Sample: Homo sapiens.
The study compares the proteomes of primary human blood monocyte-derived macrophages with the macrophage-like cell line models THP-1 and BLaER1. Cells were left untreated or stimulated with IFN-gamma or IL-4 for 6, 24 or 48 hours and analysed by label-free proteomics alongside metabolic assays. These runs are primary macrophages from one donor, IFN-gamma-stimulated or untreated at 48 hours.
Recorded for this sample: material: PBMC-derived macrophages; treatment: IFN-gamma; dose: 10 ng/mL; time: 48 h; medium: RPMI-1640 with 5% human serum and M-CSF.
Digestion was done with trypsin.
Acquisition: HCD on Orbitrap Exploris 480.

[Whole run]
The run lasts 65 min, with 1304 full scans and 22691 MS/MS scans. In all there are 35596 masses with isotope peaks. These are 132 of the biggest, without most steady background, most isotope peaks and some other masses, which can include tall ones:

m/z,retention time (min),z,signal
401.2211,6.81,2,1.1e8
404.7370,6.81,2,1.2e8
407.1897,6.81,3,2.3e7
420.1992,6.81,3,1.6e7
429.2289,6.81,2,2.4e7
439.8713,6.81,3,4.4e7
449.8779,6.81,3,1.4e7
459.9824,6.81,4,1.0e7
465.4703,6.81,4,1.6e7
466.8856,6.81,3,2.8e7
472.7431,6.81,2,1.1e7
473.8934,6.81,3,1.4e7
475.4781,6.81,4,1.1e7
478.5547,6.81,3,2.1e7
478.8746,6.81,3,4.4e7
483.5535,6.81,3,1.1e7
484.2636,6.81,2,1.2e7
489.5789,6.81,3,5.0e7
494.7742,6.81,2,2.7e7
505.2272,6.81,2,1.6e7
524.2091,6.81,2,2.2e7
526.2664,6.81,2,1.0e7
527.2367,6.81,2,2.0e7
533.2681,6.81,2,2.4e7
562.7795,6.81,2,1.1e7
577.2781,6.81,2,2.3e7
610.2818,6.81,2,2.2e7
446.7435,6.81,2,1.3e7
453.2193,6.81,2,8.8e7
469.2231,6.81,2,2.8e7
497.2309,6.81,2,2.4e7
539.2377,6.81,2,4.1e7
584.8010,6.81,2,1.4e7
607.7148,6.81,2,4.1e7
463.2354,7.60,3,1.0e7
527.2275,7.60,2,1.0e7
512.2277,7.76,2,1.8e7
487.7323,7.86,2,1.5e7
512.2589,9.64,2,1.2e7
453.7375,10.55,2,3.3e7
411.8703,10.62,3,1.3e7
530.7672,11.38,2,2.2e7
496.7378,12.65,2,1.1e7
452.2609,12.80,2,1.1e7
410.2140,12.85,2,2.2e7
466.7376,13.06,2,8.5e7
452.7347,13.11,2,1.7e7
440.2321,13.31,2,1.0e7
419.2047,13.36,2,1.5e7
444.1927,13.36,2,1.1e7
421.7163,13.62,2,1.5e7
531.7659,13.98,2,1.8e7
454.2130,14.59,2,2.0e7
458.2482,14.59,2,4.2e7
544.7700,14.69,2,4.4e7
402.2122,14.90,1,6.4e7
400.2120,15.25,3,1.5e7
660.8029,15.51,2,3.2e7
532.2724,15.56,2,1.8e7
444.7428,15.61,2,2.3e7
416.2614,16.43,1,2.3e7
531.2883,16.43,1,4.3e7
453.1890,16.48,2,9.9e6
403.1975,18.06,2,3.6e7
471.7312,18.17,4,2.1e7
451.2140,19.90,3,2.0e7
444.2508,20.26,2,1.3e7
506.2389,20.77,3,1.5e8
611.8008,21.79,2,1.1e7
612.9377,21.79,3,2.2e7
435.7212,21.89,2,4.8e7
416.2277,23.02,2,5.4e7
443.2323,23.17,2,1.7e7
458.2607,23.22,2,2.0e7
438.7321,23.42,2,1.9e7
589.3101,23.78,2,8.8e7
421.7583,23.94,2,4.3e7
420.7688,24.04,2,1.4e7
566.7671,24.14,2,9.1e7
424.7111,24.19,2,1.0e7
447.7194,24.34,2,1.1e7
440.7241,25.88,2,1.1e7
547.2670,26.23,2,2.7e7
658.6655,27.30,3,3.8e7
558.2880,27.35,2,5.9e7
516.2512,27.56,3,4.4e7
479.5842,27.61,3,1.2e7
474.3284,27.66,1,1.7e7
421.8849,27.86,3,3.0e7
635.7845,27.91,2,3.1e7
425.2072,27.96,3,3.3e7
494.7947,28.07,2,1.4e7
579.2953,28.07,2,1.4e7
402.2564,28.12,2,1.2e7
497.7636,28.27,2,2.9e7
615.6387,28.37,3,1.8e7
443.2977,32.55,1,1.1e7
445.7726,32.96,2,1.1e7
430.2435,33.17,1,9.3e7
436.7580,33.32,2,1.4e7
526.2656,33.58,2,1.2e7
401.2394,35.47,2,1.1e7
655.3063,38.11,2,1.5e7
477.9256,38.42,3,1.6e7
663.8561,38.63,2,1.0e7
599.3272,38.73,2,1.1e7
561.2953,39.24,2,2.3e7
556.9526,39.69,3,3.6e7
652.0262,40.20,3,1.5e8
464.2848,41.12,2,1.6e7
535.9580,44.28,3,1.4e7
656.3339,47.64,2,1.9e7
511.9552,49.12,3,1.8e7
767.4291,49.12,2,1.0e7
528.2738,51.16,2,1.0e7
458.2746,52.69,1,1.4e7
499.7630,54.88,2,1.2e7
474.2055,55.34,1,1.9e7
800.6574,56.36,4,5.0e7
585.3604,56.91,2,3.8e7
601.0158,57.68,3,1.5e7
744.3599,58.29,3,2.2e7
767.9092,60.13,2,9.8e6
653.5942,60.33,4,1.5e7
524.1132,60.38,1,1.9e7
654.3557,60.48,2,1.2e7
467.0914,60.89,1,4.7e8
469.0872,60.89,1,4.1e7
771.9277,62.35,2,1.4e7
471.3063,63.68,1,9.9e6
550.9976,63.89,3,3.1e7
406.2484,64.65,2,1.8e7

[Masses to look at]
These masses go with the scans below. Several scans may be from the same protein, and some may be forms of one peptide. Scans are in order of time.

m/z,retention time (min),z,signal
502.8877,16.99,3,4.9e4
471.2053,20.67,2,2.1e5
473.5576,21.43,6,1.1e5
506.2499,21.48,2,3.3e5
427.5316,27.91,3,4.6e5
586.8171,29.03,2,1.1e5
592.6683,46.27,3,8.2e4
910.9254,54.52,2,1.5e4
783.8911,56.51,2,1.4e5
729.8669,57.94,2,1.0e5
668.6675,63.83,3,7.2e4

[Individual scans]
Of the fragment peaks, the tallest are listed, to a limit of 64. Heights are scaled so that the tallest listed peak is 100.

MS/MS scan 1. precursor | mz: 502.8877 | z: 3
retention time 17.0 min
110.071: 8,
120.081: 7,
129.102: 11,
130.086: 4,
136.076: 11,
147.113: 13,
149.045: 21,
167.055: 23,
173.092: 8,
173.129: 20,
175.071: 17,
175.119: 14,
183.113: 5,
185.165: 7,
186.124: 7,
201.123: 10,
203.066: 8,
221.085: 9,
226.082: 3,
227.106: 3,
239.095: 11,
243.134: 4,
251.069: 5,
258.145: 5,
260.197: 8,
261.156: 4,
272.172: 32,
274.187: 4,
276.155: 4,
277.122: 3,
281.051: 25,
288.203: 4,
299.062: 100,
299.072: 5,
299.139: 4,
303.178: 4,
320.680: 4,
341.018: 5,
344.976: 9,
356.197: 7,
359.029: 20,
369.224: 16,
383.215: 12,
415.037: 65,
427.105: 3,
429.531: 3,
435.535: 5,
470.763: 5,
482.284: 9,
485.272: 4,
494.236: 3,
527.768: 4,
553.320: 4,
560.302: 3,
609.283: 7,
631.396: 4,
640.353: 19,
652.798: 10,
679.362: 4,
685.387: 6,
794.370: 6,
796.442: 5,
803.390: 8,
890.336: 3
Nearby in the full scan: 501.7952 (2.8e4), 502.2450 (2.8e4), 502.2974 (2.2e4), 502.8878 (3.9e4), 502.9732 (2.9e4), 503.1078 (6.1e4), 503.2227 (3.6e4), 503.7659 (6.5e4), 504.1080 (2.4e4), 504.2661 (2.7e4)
Suggested sequence: DSSM[Dioxidation]EEGVSAVAHR (90%)
From: V-type proton ATPase 116 kDa subunit a 3 (TCIRG1, Q13488)
Annotated peaks: imm(H) 110.07 | a2 175.07 | y1 175.12 | b2 203.07 | y6++ 320.68 | y3 383.22 | y12+++ 435.54 | y4 482.28 | y10++ 527.77 | y5 553.32 | y11++ 609.28 | y6 640.35 | y12++ 652.80 | y8 796.44

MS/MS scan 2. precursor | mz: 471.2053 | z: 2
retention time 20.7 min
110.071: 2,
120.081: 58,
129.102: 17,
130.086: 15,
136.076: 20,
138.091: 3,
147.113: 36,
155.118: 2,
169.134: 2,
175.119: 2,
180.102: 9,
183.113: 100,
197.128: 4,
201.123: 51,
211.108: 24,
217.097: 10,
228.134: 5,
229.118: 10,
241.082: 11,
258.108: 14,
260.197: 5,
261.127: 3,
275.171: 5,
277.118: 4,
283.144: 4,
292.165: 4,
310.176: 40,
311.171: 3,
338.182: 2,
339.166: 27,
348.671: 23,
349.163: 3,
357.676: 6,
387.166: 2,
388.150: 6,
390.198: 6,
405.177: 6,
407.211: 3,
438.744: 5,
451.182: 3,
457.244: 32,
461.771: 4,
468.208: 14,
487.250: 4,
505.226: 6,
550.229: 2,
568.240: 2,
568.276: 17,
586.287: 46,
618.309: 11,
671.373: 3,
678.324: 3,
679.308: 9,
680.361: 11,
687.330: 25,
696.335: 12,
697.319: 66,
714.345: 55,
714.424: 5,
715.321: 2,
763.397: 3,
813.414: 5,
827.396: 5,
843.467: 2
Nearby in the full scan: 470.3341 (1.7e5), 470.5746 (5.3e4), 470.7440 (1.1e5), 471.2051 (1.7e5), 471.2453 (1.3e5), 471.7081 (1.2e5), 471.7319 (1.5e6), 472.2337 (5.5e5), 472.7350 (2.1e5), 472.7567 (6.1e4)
Suggested sequence: FDAAM[Oxidation]NEK (90%)
From: Dynein axonemal heavy chain 8 (DNAH8, Q96JB1)
Annotated peaks: imm(F) 120.08 | y1-H2O 129.10 | y1-NH3 130.09 | y1 147.11 | b4-H2O 387.17 | y3 390.20 | b4 405.18 | y6 679.31
Probable co-eluting peptide: EVQEFYK, charge 2, m/z 471.73; its peaks: b2 229.12 | y2 310.18 | y3 457.24 | y4 586.29 | y5 714.35 | y6 813.41

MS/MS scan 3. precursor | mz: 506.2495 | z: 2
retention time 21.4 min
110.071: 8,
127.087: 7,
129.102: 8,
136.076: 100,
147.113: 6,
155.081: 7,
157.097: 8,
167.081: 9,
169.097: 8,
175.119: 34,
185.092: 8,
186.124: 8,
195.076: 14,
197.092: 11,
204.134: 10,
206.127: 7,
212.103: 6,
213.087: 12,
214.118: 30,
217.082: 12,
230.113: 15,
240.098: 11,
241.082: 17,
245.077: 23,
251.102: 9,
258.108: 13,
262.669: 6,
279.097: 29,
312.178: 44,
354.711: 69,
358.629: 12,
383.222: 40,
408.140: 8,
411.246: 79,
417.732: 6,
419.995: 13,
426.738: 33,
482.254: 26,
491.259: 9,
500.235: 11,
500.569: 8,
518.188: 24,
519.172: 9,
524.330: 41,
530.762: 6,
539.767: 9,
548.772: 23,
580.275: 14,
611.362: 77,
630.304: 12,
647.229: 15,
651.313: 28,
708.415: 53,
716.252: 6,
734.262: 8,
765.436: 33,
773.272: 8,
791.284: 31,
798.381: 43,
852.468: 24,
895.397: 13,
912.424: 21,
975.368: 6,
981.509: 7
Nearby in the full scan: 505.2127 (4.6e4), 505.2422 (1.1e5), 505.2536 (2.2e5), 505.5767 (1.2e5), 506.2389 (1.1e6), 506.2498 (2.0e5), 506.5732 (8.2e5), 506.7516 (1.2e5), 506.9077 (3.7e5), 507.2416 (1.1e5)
Suggested sequence: VNFAM[Dioxidation]NVGK (40%)
From: Pyruvate kinase PKM (PKM, P14618), if the peptide is right
Annotated peaks: y1-H2O 129.10 | y1 147.11 | a2 186.12 | b2-NH3 197.09 | y2 204.13 | b2 214.12 | y5 580.28 | y6 651.31 | y7 798.38 | y8-NH3 895.40 | y8 912.42

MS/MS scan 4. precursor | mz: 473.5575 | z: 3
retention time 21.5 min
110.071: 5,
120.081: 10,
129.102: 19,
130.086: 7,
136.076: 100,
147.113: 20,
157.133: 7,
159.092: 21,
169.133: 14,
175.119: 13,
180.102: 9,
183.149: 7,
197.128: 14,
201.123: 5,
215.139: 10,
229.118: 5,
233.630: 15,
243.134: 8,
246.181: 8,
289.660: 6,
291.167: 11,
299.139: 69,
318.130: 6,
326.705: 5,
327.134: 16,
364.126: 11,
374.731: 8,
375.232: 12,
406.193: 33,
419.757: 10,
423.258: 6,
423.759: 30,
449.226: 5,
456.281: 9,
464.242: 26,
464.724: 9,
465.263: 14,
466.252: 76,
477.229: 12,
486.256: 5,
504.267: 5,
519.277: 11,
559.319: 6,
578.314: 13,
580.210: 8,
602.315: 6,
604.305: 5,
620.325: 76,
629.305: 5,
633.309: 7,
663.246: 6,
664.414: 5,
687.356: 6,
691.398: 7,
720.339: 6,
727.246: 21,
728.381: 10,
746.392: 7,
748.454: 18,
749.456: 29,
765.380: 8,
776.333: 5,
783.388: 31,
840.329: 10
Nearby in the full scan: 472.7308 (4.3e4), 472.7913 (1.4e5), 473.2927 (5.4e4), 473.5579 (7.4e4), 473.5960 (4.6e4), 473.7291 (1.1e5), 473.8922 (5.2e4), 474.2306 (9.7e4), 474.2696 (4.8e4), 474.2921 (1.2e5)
Suggested sequence: LMDM[Dioxidation]GM[Oxidation]LLPGHR (25%) or LM[Dioxidation]DMGM[Oxidation]LLPGHR (10%)
The doubt is over which residue is modified.
From: Arf-GAP with Rho-GAP domain, ANK repeat and PH domain-containing protein 1 (ARAP1, Q96P48), if the peptide is right
Annotated peaks (first sequence): imm(H) 110.07 | y1 175.12 | y4++ 233.63 | y4-NH3 449.23 | y4 466.25 | b5 580.21 | b6-CH4SO 663.25 | b6 727.25 | b7-CH4SO 776.33 | b7 840.33

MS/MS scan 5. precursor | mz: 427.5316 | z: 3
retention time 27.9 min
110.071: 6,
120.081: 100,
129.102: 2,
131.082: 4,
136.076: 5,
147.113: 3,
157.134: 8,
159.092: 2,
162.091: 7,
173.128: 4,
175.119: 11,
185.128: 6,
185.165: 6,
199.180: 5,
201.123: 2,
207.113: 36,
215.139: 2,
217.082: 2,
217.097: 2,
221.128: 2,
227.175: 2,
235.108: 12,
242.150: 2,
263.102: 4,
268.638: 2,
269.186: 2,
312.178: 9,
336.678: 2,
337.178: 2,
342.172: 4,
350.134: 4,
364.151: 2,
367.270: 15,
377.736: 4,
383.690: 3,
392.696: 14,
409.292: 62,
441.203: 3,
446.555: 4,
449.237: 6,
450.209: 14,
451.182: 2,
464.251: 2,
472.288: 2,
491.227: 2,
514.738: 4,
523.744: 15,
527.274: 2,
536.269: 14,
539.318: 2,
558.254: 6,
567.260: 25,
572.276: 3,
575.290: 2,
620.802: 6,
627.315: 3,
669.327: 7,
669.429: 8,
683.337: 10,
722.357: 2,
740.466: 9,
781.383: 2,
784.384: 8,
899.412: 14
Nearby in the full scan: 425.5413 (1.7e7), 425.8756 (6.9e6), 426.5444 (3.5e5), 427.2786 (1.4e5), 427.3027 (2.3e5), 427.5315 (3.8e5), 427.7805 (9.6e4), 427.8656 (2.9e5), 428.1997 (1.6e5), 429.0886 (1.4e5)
Suggested sequence: FSFDTFSHHR (99%)
From: Aldehyde dehydrogenase family 3 member B1 (ALDH3B1, P43353)
Annotated peaks: imm(H) 110.07 | imm(F) 120.08 | y1 175.12 | a2 207.11 | DT internal 217.08 | b2-H2O 217.10 | b2 235.11 | FD internal 263.10 | y4++ 268.64 | y2 312.18 | y5++ 342.17 | SFD internal 350.13 | FDT internal 364.15 | y6-H2O++ 383.69 | y6++ 392.70 | y7-H2O++ 441.20 | y3 449.24 | y7++ 450.21 | SFDT internal 451.18 | y8-H2O++ 514.74 | y8++ 523.74 | y4 536.27 | y9-H2O++ 558.25 | y9++ 567.26 | y5 683.34 | y6 784.38 | y7 899.41

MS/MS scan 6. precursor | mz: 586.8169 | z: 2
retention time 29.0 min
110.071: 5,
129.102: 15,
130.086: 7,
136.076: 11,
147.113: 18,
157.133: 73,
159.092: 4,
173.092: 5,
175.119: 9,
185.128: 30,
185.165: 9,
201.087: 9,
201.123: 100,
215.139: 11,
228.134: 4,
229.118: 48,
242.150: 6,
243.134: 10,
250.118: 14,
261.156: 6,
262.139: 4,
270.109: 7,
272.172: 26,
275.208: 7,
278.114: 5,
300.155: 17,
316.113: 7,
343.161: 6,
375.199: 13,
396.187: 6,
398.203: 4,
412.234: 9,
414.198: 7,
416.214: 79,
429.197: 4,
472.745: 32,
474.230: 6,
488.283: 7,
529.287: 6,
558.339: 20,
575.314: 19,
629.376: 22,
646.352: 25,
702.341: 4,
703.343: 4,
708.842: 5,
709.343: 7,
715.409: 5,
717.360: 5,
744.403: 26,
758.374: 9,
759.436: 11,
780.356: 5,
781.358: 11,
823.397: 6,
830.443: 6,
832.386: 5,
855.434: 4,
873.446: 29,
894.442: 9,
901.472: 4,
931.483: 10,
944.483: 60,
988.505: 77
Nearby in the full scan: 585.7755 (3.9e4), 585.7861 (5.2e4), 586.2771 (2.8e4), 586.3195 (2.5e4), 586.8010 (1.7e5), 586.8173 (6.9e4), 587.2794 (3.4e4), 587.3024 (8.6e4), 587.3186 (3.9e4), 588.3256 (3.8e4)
Suggested sequence: ALGGDLASINNK (99%)
From: Macrophage mannose receptor 1 (MRC1, P22897)
Annotated peaks: y1-H2O 129.10 | y1-NH3 130.09 | y1 147.11 | a2 157.13 | b2 185.13 | LGG internal 228.13 | b3 242.15 | y2 261.16 | LGGD internal 343.16 | y3 375.20 | b5-H2O 396.19 | b5 414.20 | y4 488.28 | y5 575.31 | y6 646.35 | y7 759.44 | y9 931.48 | y10 988.51
Probable co-eluting peptide: DLAEDAPWKK, charge 2, m/z 586.80; its peaks: b2 229.12 | y2 275.21 | b3 300.16 | b4 429.20 | y4 558.34 | y5 629.38 | y6 744.40 | y7 873.45 | y8 944.48

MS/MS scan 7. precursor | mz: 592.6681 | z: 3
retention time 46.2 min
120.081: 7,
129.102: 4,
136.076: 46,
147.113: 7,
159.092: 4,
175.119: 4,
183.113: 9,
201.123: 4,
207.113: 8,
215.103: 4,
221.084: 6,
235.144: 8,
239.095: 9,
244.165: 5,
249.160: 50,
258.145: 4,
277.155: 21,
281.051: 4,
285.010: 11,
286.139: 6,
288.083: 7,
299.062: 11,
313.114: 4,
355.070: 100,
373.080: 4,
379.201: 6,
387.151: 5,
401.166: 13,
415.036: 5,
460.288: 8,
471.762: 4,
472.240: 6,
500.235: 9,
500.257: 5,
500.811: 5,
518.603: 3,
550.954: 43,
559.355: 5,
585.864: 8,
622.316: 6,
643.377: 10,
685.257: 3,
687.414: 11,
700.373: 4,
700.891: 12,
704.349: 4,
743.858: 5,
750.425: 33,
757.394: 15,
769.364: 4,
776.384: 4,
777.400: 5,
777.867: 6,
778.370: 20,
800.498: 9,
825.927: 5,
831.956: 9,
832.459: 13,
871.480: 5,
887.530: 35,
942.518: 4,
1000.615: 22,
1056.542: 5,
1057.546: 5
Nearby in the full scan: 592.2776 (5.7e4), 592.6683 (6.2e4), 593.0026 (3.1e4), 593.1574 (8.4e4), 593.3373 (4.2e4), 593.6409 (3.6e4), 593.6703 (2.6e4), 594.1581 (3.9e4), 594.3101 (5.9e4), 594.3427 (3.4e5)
Suggested sequence: IYVDDGLISLQVK[Carbamidomethyl]QK (75%)
From: Pyruvate kinase PKM (PKM, P14618), if the peptide is right
Annotated peaks: y1-H2O 129.10 | imm(Y) 136.08 | y1 147.11 | IS-H2O internal 183.11 | IS internal 201.12 | VD internal 215.10 | a2 249.16 | y2-NH3 258.15 | b2 277.16 | DGL internal 286.14 | DDG internal 288.08 | VDDG internal 387.15 | DDGL internal 401.17 | y3 460.29 | y8++ 500.81 | y4 559.36 | y10++ 585.86 | y11++ 643.38 | y5 687.41 | y12++ 700.89 | y13++ 750.43 | b7 776.38 | y6 800.50 | y14++ 831.96 | y14++ isotope 832.46 | y7 887.53 | y8 1000.62

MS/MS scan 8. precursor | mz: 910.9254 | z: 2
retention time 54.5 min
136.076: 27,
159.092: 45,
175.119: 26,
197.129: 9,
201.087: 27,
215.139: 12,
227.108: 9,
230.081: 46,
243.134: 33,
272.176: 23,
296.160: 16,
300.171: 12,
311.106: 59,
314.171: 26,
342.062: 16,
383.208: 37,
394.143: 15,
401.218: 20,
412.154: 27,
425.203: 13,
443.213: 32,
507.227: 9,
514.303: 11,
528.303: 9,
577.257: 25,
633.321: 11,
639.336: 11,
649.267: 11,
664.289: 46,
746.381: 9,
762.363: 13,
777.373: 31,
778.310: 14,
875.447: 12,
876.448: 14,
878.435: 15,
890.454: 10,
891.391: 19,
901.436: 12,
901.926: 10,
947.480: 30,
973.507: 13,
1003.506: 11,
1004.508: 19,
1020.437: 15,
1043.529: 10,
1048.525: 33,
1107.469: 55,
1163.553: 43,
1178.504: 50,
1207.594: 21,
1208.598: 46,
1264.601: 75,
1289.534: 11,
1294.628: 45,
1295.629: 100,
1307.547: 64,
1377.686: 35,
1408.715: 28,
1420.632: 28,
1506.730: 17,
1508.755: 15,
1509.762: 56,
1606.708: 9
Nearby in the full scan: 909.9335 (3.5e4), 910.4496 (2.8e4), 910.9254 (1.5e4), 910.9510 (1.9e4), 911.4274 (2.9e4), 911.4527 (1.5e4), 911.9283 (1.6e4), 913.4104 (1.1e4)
Suggested sequence: LTWLEASEIEDEEEK (99%)
From: Arf-GAP with Rho-GAP domain, ANK repeat and PH domain-containing protein 1 (ARAP1, Q96P48)
Annotated peaks: imm(W) 159.09 | b2-H2O 197.13 | b2 215.14 | b3-H2O 383.21 | b3 401.22 | b4 514.30 | y5 649.27 | y6 778.31 | y7 891.39 | precursor-H2O++ 901.93 | y8 1020.44 | y9 1107.47 | y10 1178.50 | y11-H2O 1289.53 | y11 1307.55 | y12 1420.63 | y13 1606.71
Probable co-eluting peptide: EALELTDTGLLSGSEER, charge 2, m/z 910.45; its peaks: y1 175.12 | b2 201.09 | b3 314.17 | b4 443.21 | y5 577.26 | y6 664.29 | y7 777.37 | y8 890.45 | y9 947.48 | b10 1043.53 | y10 1048.53 | y11 1163.55 | y12 1264.60 | y13 1377.69 | y14 1506.73

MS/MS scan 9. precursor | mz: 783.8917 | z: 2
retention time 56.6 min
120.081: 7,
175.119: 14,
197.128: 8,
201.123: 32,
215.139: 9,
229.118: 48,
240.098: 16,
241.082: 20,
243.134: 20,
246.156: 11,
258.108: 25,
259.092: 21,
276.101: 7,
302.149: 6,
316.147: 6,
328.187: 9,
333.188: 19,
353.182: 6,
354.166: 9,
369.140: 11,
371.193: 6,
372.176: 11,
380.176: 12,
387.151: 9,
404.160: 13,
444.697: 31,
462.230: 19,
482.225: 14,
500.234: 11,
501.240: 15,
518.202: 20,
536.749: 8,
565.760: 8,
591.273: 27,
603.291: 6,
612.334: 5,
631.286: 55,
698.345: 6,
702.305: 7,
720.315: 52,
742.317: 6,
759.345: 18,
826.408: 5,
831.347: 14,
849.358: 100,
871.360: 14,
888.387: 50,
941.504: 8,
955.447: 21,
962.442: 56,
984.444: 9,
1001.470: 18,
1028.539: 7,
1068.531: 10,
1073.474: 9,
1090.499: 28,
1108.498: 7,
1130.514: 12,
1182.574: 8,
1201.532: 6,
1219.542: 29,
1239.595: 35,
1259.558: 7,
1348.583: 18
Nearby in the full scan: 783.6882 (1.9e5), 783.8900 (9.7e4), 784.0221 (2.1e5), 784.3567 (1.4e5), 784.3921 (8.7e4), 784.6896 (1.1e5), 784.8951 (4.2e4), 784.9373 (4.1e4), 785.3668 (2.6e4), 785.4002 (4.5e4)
Suggested sequence: DLVGNIEQNEHSVI (99%)
From: Macrophage mannose receptor 1 (MRC1, P22897)
Annotated peaks: a2 201.12 | b2 229.12 | b3 328.19 | b5-NH3 482.23 | b6 612.33 | y6 698.35 | y7 826.41 | y8 955.45 | y9 1068.53 | y10 1182.57 | y11 1239.60

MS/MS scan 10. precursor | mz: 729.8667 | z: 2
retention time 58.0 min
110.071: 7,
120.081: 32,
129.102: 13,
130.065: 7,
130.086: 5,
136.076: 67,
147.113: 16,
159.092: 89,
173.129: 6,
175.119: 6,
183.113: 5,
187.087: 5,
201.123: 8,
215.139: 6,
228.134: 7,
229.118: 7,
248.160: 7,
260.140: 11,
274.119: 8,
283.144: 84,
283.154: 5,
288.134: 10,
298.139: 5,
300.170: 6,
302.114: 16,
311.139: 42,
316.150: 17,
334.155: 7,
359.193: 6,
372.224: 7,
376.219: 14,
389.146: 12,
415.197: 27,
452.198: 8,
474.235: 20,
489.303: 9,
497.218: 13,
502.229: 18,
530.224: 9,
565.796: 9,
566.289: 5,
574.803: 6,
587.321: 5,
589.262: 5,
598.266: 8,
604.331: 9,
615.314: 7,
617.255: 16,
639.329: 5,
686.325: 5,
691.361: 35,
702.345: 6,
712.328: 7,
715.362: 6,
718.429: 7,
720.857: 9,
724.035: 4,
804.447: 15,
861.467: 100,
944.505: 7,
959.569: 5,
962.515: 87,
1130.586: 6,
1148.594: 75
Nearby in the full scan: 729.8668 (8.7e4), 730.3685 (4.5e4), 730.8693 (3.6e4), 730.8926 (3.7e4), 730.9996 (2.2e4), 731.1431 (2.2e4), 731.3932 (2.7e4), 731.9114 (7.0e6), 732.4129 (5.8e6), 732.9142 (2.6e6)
Suggested sequence: YFWTGLSDIQTK (99%)
From: Macrophage mannose receptor 1 (MRC1, P22897)
Annotated peaks: imm(F) 120.08 | y1-H2O 129.10 | y1-NH3 130.09 | imm(Y) 136.08 | y1 147.11 | imm(W) 159.09 | LS-CO internal 173.13 | LS-H2O internal 183.11 | LS internal 201.12 | DI internal 229.12 | y2 248.16 | WT-CO internal 260.14 | a2 283.14 | WT internal 288.13 | LSD-H2O internal 298.14 | b2 311.14 | LSD internal 316.15 | FW internal 334.16 | y3-NH3 359.19 | y3 376.22 | y4 489.30 | b3 497.22 | y10-H2O++ 565.80 | y10-NH3++ 566.29 | y10++ 574.80 | b4 598.27 | y5 604.33 | y11-H2O++ 639.33 | y6 691.36 | precursor-H2O++ 720.86 | y7 804.45 | y8 861.47 | y9-H2O 944.51 | y9 962.52 | y10-H2O 1130.59 | y10 1148.59

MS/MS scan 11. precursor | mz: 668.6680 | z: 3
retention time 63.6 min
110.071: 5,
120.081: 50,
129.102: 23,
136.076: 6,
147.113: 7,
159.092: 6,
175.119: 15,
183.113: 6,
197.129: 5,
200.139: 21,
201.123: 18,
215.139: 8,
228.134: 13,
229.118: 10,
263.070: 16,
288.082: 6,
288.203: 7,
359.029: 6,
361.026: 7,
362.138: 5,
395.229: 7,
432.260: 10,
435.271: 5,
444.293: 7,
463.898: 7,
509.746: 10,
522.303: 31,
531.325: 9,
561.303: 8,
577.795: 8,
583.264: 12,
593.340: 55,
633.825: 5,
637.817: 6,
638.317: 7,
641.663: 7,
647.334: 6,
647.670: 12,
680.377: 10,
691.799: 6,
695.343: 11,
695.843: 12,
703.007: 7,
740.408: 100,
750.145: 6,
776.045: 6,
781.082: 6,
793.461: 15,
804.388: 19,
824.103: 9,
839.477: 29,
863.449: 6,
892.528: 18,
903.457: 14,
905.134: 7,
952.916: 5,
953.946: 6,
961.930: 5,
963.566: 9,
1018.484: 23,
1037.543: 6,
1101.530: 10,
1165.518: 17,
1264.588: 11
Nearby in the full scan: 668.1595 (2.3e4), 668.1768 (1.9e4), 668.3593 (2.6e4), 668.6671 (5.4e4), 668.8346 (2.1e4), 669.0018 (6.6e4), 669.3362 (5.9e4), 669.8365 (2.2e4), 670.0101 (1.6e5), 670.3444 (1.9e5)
Suggested sequence: KFGVEQDVDM[Oxidation]VFASFIR (99%)
From: Pyruvate kinase PKM (PKM, P14618)
Annotated peaks: imm(F) 120.08 | y1 175.12 | VE-CO internal 201.12 | VE internal 229.12 | DM[Oxidation] internal 263.07 | y2 288.20 | VDM[Oxidation] internal 362.14 | b4 432.26 | y3 435.27 | b9++ 509.75 | y4 522.30 | b5 561.30 | b10++ 583.26 | y5 593.34 | precursor-CH4SO+++ 647.33 | precursor-CH4SO+++ isotope 647.67 | y6 740.41 | b7 804.39 | y7 839.48 | b8 903.46 | b9 1018.48 | y9-CH4SO 1037.54 | y9 1101.53 | b10 1165.52 | b11 1264.59

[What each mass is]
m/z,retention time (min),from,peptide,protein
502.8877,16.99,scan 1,DSSM[Dioxidation]EEGVSAVAHR,TCIRG1
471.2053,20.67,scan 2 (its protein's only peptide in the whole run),FDAAM[Oxidation]NEK,DNAH8 (rests on one peptide)
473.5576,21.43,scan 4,LMDM[Dioxidation]GM[Oxidation]LLPGHR (only a guess),"ARAP1, if the peptide is right"
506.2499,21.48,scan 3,VNFAM[Dioxidation]NVGK (only a guess),"PKM, if the peptide is right"
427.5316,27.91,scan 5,FSFDTFSHHR,ALDH3B1
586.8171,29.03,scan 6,ALGGDLASINNK,MRC1
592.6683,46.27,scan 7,IYVDDGLISLQVK[Carbamidomethyl]QK (uncertain),"PKM, if the peptide is right"
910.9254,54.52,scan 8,LTWLEASEIEDEEEK,ARAP1
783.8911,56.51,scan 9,DLVGNIEQNEHSVI,MRC1
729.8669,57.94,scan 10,YFWTGLSDIQTK,MRC1
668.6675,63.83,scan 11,KFGVEQDVDM[Oxidation]VFASFIR,PKM

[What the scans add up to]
- Scans 6, 9 and 10: 3 peptides of Macrophage mannose receptor 1 (MRC1, P22897). These scans cover residues 562-573, 682-693 and 1443-1456 of its 1456 residues.